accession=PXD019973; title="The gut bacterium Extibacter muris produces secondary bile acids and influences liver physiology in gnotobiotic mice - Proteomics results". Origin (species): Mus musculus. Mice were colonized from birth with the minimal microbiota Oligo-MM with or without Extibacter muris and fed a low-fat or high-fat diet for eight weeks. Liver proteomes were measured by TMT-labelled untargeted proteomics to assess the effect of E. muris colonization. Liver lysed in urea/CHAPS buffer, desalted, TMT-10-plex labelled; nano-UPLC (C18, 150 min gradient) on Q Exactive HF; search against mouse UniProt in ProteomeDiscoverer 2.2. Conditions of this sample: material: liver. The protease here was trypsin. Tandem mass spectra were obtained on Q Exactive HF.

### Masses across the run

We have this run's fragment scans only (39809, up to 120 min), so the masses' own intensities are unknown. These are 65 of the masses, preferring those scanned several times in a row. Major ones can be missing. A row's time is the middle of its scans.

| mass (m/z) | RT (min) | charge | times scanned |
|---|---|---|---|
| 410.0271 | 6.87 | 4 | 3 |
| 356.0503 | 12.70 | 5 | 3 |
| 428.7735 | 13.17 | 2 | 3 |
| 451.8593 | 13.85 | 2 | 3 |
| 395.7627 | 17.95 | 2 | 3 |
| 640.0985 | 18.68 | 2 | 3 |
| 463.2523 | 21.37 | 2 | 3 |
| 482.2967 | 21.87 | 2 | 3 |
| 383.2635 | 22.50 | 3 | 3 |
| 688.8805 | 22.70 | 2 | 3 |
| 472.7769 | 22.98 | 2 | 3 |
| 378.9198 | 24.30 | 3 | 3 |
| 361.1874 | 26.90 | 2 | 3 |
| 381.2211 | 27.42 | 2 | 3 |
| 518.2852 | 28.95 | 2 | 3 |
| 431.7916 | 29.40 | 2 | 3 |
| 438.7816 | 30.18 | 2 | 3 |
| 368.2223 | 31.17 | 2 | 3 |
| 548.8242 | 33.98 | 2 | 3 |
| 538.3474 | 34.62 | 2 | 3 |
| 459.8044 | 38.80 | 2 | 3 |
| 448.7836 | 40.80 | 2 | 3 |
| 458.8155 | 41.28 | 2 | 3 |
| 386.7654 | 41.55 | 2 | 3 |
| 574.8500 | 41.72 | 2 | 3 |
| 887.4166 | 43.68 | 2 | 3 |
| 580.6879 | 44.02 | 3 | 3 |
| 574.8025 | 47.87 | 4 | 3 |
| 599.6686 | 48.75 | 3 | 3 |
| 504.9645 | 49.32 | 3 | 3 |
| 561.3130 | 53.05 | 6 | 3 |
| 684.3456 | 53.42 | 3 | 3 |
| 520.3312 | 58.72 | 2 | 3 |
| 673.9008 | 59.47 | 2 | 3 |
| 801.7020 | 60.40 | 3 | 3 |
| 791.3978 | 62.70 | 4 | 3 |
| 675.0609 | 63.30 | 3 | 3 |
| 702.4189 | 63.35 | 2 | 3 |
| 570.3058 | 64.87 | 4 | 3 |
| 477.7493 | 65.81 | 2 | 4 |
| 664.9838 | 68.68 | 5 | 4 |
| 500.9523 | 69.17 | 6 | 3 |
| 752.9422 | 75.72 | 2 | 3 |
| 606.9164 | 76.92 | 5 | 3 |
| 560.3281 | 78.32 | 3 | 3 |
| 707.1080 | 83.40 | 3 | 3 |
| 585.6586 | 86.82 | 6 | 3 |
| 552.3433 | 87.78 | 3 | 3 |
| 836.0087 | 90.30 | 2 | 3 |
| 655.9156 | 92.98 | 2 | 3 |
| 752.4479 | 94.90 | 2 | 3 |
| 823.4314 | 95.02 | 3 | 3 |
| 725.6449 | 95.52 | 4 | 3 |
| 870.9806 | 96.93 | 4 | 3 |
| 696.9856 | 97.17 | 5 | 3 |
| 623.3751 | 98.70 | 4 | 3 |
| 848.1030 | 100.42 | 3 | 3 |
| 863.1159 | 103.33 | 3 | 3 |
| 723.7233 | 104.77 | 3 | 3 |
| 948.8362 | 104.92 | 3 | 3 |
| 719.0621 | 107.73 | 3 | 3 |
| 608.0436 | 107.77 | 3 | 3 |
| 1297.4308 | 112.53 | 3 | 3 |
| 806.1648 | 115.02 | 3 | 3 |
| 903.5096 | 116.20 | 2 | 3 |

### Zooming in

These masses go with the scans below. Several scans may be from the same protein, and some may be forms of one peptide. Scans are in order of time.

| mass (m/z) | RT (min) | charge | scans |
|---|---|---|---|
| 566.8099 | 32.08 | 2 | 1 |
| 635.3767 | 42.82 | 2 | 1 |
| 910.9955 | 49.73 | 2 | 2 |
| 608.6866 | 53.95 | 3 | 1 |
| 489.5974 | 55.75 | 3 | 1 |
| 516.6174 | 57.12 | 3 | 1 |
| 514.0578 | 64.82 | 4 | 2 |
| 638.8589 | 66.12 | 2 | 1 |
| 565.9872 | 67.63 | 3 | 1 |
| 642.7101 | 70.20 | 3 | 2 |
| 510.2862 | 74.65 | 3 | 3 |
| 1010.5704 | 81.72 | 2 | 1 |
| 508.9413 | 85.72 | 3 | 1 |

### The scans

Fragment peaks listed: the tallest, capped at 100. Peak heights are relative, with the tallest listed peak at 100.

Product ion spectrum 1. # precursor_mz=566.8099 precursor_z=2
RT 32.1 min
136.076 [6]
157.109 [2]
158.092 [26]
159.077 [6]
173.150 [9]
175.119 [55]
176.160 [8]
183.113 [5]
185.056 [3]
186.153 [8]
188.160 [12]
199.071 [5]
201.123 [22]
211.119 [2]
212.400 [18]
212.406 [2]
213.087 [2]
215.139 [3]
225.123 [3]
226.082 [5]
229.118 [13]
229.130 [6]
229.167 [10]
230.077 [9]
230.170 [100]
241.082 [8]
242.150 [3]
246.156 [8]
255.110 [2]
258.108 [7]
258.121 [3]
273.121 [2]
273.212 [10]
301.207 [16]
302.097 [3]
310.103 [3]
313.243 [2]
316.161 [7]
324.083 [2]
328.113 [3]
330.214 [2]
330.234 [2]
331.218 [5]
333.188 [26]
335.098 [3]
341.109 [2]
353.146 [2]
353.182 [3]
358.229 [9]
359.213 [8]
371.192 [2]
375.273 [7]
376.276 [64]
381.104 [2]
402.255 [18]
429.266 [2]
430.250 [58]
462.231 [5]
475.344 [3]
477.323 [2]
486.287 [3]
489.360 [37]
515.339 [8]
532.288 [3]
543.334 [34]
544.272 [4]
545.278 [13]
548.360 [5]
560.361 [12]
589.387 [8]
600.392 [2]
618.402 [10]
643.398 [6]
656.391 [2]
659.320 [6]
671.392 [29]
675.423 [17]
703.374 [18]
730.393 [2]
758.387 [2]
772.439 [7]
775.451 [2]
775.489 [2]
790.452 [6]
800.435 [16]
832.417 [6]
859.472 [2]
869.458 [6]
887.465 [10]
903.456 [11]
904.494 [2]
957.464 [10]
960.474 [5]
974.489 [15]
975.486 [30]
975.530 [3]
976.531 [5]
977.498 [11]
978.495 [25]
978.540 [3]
Peak labels:
- y(1), 175.119
- y(2), 246.156
- y(3), 333.188
- y(4), 462.231
- y(6), 703.374
- y(7), 832.417
- b(1), 301.207
- b(2), 430.250
- b(3), 543.334
- b(4), 671.392
- b(5), 800.435
- b(6), 887.465
- y(1)-18, 157.109
- y(1)-17, 158.092
- y(2)-17, 229.130
- y(3)-17, 316.161
- b(6)-18, 869.458
- a(1), 273.212
- a(2), 402.255
- a(3), 515.339
- a(4), 643.398
- a(5), 772.439
- a(6), 859.472
- internal ELQ-18, 353.182
- internal ELQ, 371.192
- tag ion, 230.170
Proposed sequence: [TMT6plex]-AELQESAR, 99%

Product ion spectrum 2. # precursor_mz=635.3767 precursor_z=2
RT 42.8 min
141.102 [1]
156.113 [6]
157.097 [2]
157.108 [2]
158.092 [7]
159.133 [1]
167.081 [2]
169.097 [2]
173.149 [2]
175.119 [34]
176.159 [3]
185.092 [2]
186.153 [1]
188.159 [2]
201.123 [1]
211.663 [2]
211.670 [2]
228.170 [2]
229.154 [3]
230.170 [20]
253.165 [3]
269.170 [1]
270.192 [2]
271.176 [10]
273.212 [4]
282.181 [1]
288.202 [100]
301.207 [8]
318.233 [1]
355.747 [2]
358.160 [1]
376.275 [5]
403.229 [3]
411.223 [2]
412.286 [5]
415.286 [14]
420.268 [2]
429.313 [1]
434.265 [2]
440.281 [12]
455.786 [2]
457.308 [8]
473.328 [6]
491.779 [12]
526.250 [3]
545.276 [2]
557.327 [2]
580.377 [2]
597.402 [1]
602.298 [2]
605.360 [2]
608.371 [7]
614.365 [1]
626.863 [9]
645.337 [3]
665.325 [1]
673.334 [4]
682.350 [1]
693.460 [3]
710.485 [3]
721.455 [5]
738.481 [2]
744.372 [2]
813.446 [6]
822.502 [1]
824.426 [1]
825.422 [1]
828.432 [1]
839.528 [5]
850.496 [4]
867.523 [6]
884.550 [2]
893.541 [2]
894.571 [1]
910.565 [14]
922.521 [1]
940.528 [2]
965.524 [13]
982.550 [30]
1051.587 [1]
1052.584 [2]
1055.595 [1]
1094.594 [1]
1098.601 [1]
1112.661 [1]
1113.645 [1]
Peak labels:
- y(1), 175.119
- y(2), 288.202
- y(3), 403.229
- y(7), 813.446
- b(1), 301.207
- b(2), 457.308
- b(5), 738.481
- b(6), 867.523
- b(6)^2, 434.265
- b(7), 982.550
- b(7)^2, 491.779
- y(1)-18, 157.108
- y(1)-17, 158.092
- y(2)-18, 270.192
- y(2)-17, 271.176
- b(2)-17, 440.281
- b(4)-17, 608.371
- b(5)-17, 721.455
- b(6)-17, 850.496
- b(7)-17, 965.524
- a(1), 273.212
- a(2), 429.313
- a(5), 710.485
- a(6), 839.528
- precursor-17^2, 626.863
- internal PA-28, 141.102
- internal PA, 169.097
- internal PAL, 282.181
- internal LED, 358.160
- internal PALE, 411.223
- internal PALED, 526.250
- tag ion, 230.170
Proposed sequence: [TMT6plex]-ARPALEDLR, 99%

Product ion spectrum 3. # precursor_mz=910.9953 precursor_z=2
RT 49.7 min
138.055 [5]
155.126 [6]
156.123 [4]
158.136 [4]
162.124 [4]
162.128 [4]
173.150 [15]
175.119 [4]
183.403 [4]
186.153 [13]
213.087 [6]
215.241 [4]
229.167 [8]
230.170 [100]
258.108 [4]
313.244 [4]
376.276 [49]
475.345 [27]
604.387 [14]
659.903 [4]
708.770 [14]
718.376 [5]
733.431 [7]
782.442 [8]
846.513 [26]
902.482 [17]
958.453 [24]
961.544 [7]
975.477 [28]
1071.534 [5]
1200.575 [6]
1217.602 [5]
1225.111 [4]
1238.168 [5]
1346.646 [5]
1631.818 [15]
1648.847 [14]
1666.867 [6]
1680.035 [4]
Peak labels:
- y(1), 376.276
- y(2), 475.345
- y(3), 604.387
- y(4), 733.431
- y(5), 846.513
- y(6), 961.544
- y(7)^2, 659.903
- y(9)^2, 782.442
- b(2), 258.108
- b(6), 975.477
- b(8), 1217.602
- b(9), 1346.646
- b(6)-17, 958.453
- b(7)-17, 1071.534
- b(8)-17, 1200.575
- precursor-17^2, 902.482
- internal MNK[TMT6plex]D, 718.376
- tag ion, 230.170
Proposed sequence: QEMNK[TMT6plex]DLEEVK[TMT6plex], 99%

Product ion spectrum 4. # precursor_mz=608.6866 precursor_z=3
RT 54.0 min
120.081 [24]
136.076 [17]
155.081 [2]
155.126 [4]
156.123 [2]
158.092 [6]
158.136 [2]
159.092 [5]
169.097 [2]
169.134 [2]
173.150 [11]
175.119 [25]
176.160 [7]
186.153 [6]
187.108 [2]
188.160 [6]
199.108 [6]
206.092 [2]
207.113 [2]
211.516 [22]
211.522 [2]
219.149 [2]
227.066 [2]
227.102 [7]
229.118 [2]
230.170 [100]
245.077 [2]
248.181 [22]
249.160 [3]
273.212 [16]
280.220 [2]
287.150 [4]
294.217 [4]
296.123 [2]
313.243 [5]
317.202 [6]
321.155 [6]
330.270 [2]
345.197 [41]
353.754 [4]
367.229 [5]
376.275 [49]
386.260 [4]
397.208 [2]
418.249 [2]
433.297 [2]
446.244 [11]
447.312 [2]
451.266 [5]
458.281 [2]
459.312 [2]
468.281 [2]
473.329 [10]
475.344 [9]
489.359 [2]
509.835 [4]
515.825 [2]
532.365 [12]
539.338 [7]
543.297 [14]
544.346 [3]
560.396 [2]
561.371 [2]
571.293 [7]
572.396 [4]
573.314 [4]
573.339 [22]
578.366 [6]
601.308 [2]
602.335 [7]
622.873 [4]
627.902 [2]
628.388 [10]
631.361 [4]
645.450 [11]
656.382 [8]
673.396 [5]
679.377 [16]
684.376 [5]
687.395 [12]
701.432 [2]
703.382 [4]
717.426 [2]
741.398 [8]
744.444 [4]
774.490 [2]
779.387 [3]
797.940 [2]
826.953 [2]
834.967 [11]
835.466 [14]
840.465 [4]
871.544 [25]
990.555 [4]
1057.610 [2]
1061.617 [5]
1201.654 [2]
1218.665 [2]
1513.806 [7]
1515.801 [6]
Peak labels:
- y(1), 175.119
- y(3), 451.266
- y(5), 679.377
- b(2), 544.346
- b(4)^2, 515.825
- b(5)^2, 573.339
- b(6)^2, 622.873
- b(7)^2, 687.395
- y(1)-17, 158.092
- y(2)-17, 321.155
- a(1), 330.270
- immonium Y, 136.076
- immonium W, 159.092
- tag ion, 230.170
Proposed sequence: K[TMT6plex]WK[TMT6plex]EDVELYR, 45%; [TMT6plex]-KWK[TMT6plex]EDVELYR, 30%
The site of the modification is ambiguous.

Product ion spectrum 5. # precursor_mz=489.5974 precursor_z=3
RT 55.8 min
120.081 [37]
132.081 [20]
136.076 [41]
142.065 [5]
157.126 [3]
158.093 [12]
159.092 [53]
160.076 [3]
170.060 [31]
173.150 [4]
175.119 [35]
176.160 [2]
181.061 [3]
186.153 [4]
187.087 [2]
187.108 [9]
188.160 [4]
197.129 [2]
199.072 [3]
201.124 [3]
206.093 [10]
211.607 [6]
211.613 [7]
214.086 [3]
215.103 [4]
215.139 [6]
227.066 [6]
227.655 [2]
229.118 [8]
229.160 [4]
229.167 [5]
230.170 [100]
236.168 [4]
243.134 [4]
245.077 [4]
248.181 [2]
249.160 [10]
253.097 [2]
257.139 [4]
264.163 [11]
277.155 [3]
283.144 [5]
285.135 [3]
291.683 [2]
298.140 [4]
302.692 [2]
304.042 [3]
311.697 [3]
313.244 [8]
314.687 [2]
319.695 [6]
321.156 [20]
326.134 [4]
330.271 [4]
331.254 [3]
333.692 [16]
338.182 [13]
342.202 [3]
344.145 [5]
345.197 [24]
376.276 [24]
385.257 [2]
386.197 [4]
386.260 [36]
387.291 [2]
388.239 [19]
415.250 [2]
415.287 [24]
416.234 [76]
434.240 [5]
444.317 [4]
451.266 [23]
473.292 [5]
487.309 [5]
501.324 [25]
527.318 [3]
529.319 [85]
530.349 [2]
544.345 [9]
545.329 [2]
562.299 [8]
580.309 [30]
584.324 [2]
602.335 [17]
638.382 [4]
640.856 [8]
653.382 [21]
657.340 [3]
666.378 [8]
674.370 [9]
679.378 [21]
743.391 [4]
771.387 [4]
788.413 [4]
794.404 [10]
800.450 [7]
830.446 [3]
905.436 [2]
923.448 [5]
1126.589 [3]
Peak labels:
- y(1), 175.119
- y(2), 338.182
- y(3), 451.266
- y(4), 580.309
- y(5), 679.378
- y(6), 794.404
- y(7), 923.448
- y(8)^2, 640.856
- b(2), 544.345
- b(4), 788.413
- y(1)-17, 158.093
- y(2)-17, 321.156
- y(3)-17, 434.240
- y(4)-18, 562.299
- y(7)-18, 905.436
- b(2)-17, 527.318
- b(2)-17^2, 264.163
- b(4)-17, 771.387
- b(4)-17^2, 386.197
- internal EDV-18, 326.134
- internal VEL, 342.202
- internal EDV, 344.145
- internal K[TMT6plex]ED-18, 584.324
- internal K[TMT6plex]ED, 602.335
- immonium Y, 136.076
- immonium W, 159.092
- tag ion, 230.170
Proposed sequence: WK[TMT6plex]EDVELYR, 99%

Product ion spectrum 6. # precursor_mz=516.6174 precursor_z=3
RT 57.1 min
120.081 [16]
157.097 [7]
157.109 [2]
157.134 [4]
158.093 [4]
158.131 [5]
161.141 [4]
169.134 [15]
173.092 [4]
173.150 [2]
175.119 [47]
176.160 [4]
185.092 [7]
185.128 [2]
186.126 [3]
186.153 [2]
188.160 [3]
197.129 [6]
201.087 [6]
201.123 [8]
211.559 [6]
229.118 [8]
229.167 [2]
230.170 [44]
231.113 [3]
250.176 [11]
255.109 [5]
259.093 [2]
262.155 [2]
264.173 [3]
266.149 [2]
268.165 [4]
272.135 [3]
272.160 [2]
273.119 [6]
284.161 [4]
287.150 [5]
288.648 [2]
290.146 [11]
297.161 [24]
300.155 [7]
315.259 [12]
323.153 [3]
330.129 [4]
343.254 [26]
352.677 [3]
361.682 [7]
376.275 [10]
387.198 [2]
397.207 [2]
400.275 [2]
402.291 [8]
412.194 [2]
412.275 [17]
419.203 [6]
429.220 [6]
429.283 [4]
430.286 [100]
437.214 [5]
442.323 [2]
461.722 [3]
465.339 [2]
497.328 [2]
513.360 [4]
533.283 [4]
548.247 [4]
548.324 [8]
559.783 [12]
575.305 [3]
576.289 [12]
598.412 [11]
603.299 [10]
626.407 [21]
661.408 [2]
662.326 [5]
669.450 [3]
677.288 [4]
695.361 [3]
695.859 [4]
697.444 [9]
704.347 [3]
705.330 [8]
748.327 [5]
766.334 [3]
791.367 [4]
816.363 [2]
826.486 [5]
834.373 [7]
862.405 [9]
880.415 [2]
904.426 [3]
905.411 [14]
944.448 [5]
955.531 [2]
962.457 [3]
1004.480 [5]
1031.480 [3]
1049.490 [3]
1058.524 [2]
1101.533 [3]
Peak labels:
- y(1), 175.119
- y(2), 290.146
- y(4)^2, 297.161
- y(5)^2, 361.682
- y(7)^2, 461.722
- y(9)^2, 559.783
- y(10)^2, 603.299
- b(1), 343.254
- b(2), 430.286
- b(4), 626.407
- b(5), 697.444
- b(6), 826.486
- b(7), 955.531
- y(1)-18, 157.109
- y(1)-17, 158.093
- y(2)-18, 272.135
- y(2)-17, 273.119
- y(3)-17, 429.220
- y(4)-18, 575.305
- y(4)-17, 576.289
- y(4)-17^2, 288.648
- y(5)-18, 704.347
- y(5)-17, 705.330
- y(5)-18^2, 352.677
- y(6)-17, 834.373
- y(7)-18, 904.426
- y(7)-17, 905.411
- y(8)-17, 1004.480
- y(9)-17, 1101.533
- b(2)-18, 412.275
- a(1), 315.259
- a(2), 402.291
- a(4), 598.412
- a(5), 669.450
- internal SP-28, 157.097
- internal PV-28, 169.134
- internal AE-28, 173.092
- internal SP, 185.092
- internal PV, 197.129
- internal AE, 201.087
- internal EE, 259.093
- internal SPV-18, 266.149
- internal PVA, 268.165
- internal SPV, 284.161
- internal VAE, 300.155
- internal AEE, 330.129
- internal PVAE, 397.207
- internal FRD, 419.203
- internal EFRD, 548.247
- immonium F, 120.081
- tag ion, 230.170
Proposed sequence: [TMT6plex]-LSPVAEEFRDR, 99%

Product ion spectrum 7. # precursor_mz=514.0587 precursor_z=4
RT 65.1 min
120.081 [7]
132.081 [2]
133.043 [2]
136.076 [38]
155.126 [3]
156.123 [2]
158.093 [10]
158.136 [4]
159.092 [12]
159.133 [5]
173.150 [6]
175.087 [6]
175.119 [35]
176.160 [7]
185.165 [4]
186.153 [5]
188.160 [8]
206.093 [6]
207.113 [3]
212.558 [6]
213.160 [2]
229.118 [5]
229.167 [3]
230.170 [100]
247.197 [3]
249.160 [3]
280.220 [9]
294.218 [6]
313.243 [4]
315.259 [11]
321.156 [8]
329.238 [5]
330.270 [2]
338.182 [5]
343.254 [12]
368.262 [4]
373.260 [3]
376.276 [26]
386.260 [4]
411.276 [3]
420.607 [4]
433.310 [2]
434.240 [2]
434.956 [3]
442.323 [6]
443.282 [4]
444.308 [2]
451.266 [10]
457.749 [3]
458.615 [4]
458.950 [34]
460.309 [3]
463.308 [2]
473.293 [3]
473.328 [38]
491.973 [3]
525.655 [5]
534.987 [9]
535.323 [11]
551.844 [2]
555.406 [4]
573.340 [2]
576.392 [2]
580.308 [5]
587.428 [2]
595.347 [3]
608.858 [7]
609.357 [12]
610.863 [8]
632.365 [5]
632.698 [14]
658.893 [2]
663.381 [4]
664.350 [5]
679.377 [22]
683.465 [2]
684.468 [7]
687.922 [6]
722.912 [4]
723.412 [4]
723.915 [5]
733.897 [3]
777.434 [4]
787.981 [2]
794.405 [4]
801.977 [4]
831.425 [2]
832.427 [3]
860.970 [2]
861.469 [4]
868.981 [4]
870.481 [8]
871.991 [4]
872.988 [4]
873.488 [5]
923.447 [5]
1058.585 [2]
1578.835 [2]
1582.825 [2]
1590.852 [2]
Compared with scan 5, the neutral mass is about 586.44 Da heavier. The peaks in common include that scan's y(1), y(2), y(3), y(4), y(5), y(6) and y(7).
Peak labels:
- y(1), 175.119
- y(2), 338.182
- y(3), 451.266
- y(4), 580.308
- y(5), 679.377
- y(6), 794.405
- y(7), 923.447
- y(9)^2, 733.897
- b(1), 587.428
- b(1)^2, 294.218
- b(4)^3, 420.607
- b(5)^2, 687.922
- b(5)^3, 458.950
- b(6)^3, 491.973
- b(7)^2, 801.977
- b(7)^3, 534.987
- y(1)-17, 158.093
- y(2)-17, 321.156
- y(3)-17, 434.240
- immonium Y, 136.076
- immonium W, 159.092
- tag ion, 230.170
- b(7)^3+i, 535.323
Proposed sequence: [TMT6plex]-K[TMT6plex]WK[TMT6plex]EDVELYR, 99%

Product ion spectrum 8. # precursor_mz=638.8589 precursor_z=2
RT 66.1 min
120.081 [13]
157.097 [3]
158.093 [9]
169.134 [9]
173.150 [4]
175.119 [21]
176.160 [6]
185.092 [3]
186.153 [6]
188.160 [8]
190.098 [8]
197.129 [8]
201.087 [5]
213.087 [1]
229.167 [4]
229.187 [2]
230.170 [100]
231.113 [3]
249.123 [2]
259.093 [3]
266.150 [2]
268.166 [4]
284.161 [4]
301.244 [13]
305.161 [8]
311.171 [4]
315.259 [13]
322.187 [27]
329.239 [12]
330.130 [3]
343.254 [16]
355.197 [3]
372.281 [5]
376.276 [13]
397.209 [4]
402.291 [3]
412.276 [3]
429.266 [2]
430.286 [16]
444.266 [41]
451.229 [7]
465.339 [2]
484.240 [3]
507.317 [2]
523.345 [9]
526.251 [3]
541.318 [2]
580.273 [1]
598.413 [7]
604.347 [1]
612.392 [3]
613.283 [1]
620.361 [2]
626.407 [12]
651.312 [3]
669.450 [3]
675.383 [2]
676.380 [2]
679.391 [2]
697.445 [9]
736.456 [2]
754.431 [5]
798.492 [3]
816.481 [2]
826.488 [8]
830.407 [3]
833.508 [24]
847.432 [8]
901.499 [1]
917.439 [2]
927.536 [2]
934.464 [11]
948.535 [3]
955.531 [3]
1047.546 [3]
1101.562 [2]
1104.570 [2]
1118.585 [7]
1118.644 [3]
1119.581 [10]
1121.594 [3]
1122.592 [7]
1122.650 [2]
Relative to scan 6, this peptide measures about 271.13 Da lighter. The peaks in common include scan 6's b(1), b(2), b(4), b(5), b(6), b(7) and y(1).
Peak labels:
- y(1), 175.119
- y(2), 322.187
- y(3), 451.229
- y(4), 580.273
- y(5), 651.312
- y(7), 847.432
- y(8), 934.464
- b(1), 343.254
- b(2), 430.286
- b(4), 626.407
- b(5), 697.445
- b(6), 826.488
- b(7), 955.531
- y(1)-17, 158.093
- y(2)-17, 305.161
- y(7)-17, 830.407
- y(8)-17, 917.439
- b(2)-18, 412.276
- a(1), 315.259
- a(2), 402.291
- a(4), 598.413
- a(5), 669.450
- a(6), 798.492
- a(7), 927.536
- internal SPV-18, 266.150
- internal PVA, 268.166
- internal SPV, 284.161
- internal AEE, 330.130
- internal SPVA, 355.197
- internal PVAE, 397.209
- internal PVAEE, 526.251
- immonium F, 120.081
- tag ion, 230.170
Proposed sequence: [TMT6plex]-LSPVAEEFR, 99%
Another precursor seems to contribute: [TMT6plex]-VDPVNFK[TMT6plex], 2+, precursor 638.89. Ions: y(1) 376.276, b(2) 444.266, y(2) 523.345, b(3) 541.318, y(4) 736.456, b(5) 754.431, y(5) 833.508, b(6) 901.499, y(6) 948.535

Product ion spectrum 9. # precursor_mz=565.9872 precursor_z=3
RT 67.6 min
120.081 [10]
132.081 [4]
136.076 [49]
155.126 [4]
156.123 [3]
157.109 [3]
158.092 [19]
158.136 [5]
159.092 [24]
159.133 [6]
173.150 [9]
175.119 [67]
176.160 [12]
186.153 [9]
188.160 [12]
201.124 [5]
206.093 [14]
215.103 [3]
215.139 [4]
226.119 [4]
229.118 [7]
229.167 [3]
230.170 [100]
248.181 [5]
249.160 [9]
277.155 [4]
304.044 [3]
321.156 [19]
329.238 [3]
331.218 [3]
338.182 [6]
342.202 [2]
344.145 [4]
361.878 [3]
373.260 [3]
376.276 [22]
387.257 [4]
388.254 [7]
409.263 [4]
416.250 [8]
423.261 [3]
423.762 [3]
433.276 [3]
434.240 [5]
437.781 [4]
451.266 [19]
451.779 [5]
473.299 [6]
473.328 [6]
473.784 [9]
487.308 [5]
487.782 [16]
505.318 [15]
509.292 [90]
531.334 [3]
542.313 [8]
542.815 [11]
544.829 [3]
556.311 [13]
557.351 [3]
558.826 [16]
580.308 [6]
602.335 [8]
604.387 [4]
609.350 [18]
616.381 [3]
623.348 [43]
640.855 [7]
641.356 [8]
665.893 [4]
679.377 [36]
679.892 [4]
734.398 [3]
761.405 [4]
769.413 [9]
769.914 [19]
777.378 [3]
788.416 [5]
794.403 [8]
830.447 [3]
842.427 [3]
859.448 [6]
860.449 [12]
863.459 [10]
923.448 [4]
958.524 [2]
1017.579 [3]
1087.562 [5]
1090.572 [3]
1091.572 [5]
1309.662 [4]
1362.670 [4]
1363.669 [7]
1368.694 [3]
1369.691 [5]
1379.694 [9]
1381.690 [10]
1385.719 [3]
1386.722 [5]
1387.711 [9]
Compared with scan 5, the neutral mass is about 229.17 Da heavier. The peaks in common include scan 5's y(1), y(2), y(3), y(4), y(5), y(6), y(7) and y(8)^2. Moved by the same mass: that scan's b(4) to 1017.579.
Peak labels:
- y(1), 175.119
- y(2), 338.182
- y(3), 451.266
- y(4), 580.308
- y(5), 679.377
- y(6), 794.403
- y(7), 923.448
- y(8)^2, 640.855
- b(1), 416.250
- b(2)^2, 387.257
- b(3)^2, 451.779
- b(4), 1017.579
- b(4)^2, 509.292
- b(5)^2, 558.826
- b(6)^2, 623.348
- b(7)^2, 679.892
- y(1)-18, 157.109
- y(1)-17, 158.092
- y(2)-17, 321.156
- y(3)-17, 434.240
- y(6)-17, 777.378
- a(1), 388.254
- internal VE-28, 201.124
- internal DV, 215.103
- internal VE, 229.118
- internal LY-28, 249.160
- internal LY, 277.155
- internal VEL, 342.202
- internal EDV, 344.145
- internal K[TMT6plex]E, 487.308
- internal K[TMT6plex]ED, 602.335
- immonium Y, 136.076
- immonium W, 159.092
- tag ion, 230.170
- y(8)^2+i, 641.356
Proposed sequence: [TMT6plex]-WK[TMT6plex]EDVELYR, 99%

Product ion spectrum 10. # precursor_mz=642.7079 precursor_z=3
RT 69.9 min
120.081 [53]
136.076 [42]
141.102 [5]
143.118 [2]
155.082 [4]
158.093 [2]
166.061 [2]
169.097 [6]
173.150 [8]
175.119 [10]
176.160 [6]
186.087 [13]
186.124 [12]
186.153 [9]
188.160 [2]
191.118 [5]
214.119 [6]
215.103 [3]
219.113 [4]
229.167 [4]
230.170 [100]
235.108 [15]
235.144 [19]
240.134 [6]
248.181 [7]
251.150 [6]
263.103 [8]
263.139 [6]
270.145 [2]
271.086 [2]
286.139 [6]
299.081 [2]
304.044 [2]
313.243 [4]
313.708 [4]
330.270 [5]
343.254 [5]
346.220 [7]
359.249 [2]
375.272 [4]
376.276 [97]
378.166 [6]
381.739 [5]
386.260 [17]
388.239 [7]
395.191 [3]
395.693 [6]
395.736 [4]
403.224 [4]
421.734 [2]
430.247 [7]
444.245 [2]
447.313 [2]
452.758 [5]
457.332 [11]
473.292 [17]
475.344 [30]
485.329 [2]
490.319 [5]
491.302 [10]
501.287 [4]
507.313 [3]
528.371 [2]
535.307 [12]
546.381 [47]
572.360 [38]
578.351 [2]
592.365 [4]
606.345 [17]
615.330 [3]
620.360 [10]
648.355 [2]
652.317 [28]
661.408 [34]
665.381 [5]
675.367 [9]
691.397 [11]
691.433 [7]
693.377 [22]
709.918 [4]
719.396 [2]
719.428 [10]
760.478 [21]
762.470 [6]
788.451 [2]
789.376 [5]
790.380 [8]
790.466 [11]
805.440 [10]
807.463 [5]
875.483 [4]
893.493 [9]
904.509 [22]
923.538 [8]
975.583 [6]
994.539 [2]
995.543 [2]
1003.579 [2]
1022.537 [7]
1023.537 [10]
Peak labels:
- y(1), 376.276
- y(2), 475.344
- y(3), 546.381
- y(4), 661.408
- y(5), 760.478
- y(6), 923.538
- b(2), 457.332
- b(3), 572.360
- b(4), 719.428
- b(5), 790.466
- b(5)^2, 395.736
- b(6), 904.509
- b(6)^2, 452.758
- b(7), 1003.579
- y(1)-17, 359.249
- y(3)-18, 528.371
- b(6)-17^2, 444.245
- a(4), 691.433
- a(5), 762.470
- a(7), 975.583
- internal AN-28, 158.093
- internal AN, 186.087
- internal NV-28, 186.124
- internal FA-28, 191.118
- internal NV, 214.119
- internal VD, 215.103
- internal FA, 219.113
- internal DF-28, 235.108
- internal VY-28, 235.144
- internal DF, 263.103
- internal VY, 263.139
- internal VDA, 286.139
- internal YVD, 378.166
- internal K[TMT6plex]D, 473.292
- internal K[TMT6plex]DF, 620.360
- internal K[TMT6plex]DFA, 691.397
- immonium F, 120.081
- immonium Y, 136.076
- tag ion, 230.170
Proposed sequence: VK[TMT6plex]DFANVYVDAVK[TMT6plex], 99%

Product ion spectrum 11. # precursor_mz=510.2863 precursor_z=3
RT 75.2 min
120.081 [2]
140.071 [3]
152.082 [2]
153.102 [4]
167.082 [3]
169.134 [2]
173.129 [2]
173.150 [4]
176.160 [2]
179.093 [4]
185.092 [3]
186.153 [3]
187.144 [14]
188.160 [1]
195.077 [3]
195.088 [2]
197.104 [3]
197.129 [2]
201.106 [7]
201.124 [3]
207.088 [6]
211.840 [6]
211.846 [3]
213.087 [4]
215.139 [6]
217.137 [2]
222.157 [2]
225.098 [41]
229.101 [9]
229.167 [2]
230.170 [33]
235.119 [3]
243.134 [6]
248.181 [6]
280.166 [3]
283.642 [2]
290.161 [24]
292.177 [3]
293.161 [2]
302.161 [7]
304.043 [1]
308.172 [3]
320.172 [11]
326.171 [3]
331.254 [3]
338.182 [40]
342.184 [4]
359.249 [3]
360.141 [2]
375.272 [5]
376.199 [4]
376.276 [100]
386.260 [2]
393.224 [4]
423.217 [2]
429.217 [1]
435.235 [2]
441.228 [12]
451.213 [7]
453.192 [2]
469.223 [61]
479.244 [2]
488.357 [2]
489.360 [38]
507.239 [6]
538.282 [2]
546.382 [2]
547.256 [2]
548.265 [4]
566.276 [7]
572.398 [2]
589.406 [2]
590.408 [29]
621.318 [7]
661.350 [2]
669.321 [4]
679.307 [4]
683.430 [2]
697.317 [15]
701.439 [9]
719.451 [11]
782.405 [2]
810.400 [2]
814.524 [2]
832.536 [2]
Peak labels:
- y(1), 376.276
- y(2), 489.360
- y(3), 590.408
- y(4), 719.451
- y(5), 832.536
- b(2), 225.098
- b(3), 338.182
- b(4), 469.223
- b(5), 566.276
- b(5)^2, 283.642
- b(6), 697.317
- b(7), 810.400
- y(1)-17, 359.249
- y(3)-18, 572.398
- y(4)-18, 701.439
- y(5)-18, 814.524
- b(2)-18, 207.088
- b(3)-18, 320.172
- b(4)-18, 451.213
- b(5)-18, 548.265
- b(6)-18, 679.307
- a(2), 197.104
- a(4), 441.228
- a(5), 538.282
- a(6), 669.321
- a(7), 782.405
- internal SL-28, 173.129
- internal TL-28, 187.144
- internal TL-18, 197.129
- internal MP-28, 201.106
- internal SL, 201.124
- internal TL, 215.139
- internal MP, 229.101
- internal LE, 243.134
- internal LMP, 342.184
- internal MPM, 360.141
- internal SLMP, 429.217
- tag ion, 230.170
Proposed sequence: HSLMPMLETLK[TMT6plex], 99%

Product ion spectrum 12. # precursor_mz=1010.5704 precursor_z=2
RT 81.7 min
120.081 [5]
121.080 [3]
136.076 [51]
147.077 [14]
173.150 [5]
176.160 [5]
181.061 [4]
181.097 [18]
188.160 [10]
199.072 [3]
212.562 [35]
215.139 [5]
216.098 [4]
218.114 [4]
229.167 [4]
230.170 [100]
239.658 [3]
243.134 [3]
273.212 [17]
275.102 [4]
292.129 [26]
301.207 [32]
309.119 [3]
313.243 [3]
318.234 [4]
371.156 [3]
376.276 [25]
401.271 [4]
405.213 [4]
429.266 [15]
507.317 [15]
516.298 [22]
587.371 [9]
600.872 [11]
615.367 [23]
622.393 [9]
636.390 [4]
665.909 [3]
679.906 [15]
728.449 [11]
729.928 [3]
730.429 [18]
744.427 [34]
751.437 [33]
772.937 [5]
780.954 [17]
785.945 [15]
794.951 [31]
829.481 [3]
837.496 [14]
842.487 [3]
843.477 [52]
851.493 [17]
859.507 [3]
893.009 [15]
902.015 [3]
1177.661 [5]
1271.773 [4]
Peak labels:
- y(1), 147.077
- y(2), 218.114
- y(9), 1177.661
- b(1), 301.207
- b(2), 429.266
- b(3), 516.298
- b(4), 615.367
- b(5), 728.449
- b(6), 843.477
- b(7)^2, 600.872
- b(8), 1271.773
- b(8)^2, 636.390
- b(9)^2, 679.906
- b(10)^2, 744.427
- b(11)^2, 794.951
- b(12)^2, 851.493
- b(13)^2, 902.015
- b(11)-18^2, 785.945
- b(12)-18^2, 842.487
- b(13)-18^2, 893.009
- a(1), 273.212
- a(2), 401.271
- a(4), 587.371
- internal TL, 215.139
- internal QS, 216.098
- tag ion, 230.170
Proposed sequence: [TMT6plex]-AQSVIDK[TMT6plex]ASETLTAQ, 99%

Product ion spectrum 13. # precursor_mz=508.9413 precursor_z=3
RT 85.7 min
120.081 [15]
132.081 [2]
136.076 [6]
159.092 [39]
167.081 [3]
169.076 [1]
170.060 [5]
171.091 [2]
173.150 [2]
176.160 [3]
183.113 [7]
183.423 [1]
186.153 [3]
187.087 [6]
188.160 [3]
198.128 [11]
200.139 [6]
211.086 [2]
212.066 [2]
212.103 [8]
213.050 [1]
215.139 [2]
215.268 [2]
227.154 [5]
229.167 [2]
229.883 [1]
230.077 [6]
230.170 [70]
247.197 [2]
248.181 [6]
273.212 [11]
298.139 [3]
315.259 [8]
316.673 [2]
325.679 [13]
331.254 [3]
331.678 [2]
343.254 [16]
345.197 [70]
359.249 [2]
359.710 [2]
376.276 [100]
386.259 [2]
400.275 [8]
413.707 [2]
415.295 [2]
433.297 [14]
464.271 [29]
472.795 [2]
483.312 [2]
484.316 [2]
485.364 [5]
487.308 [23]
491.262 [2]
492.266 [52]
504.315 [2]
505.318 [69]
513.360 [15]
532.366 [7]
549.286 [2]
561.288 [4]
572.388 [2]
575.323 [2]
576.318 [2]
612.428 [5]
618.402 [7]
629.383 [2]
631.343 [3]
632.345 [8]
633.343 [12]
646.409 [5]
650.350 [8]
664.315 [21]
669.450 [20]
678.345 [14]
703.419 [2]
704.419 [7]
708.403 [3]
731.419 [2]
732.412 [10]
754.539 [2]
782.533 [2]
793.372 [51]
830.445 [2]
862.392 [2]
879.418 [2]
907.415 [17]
Peak labels:
- y(1), 376.276
- y(2), 505.318
- y(3), 618.402
- b(1), 345.197
- b(2), 492.266
- b(3), 678.345
- b(4), 793.372
- b(5), 907.415
- y(1)-17, 359.249
- y(2)-18, 487.308
- y(5)-17, 830.445
- a(2), 464.271
- a(3), 650.350
- a(5), 879.418
- internal DN, 230.077
- immonium F, 120.081
- immonium W, 159.092
- tag ion, 230.170
Proposed sequence: [TMT6plex]-DFWDNLEK[TMT6plex], 99%

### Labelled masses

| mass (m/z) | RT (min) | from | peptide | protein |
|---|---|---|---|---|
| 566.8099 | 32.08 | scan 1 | [TMT6plex]-AELQESAR | Apoa1 |
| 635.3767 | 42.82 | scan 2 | [TMT6plex]-ARPALEDLR | Apoa1 |
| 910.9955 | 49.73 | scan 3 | QEMNK[TMT6plex]DLEEVK[TMT6plex] | Apoa1 |
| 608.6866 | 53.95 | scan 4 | K[TMT6plex]WK[TMT6plex]EDVELYR (only a guess) | Apoa1, if the peptide is right |
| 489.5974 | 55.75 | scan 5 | WK[TMT6plex]EDVELYR | Apoa1 |
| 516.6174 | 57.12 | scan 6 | [TMT6plex]-LSPVAEEFRDR | Apoa1 |
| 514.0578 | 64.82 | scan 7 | [TMT6plex]-K[TMT6plex]WK[TMT6plex]EDVELYR | Apoa1 |
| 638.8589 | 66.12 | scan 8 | [TMT6plex]-LSPVAEEFR | Apoa1 |
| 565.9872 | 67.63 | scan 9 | [TMT6plex]-WK[TMT6plex]EDVELYR | Apoa1 |
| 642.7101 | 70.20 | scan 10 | VK[TMT6plex]DFANVYVDAVK[TMT6plex] | Apoa1 |
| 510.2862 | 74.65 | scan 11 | HSLMPMLETLK[TMT6plex] | Apoa1 |
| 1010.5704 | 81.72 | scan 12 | [TMT6plex]-AQSVIDK[TMT6plex]ASETLTAQ | a variant or close relative of Apoa1 |
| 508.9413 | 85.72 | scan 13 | [TMT6plex]-DFWDNLEK[TMT6plex] | Apoa1 |

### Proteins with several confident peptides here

- Scans 1, 2, 3, 5, 6, 7, 8, 9, 10, 11, 12 and 13: 11 peptides of Apolipoprotein A-I (Apoa1, Q00623) or of its close relatives. Scan 4 may belong here too.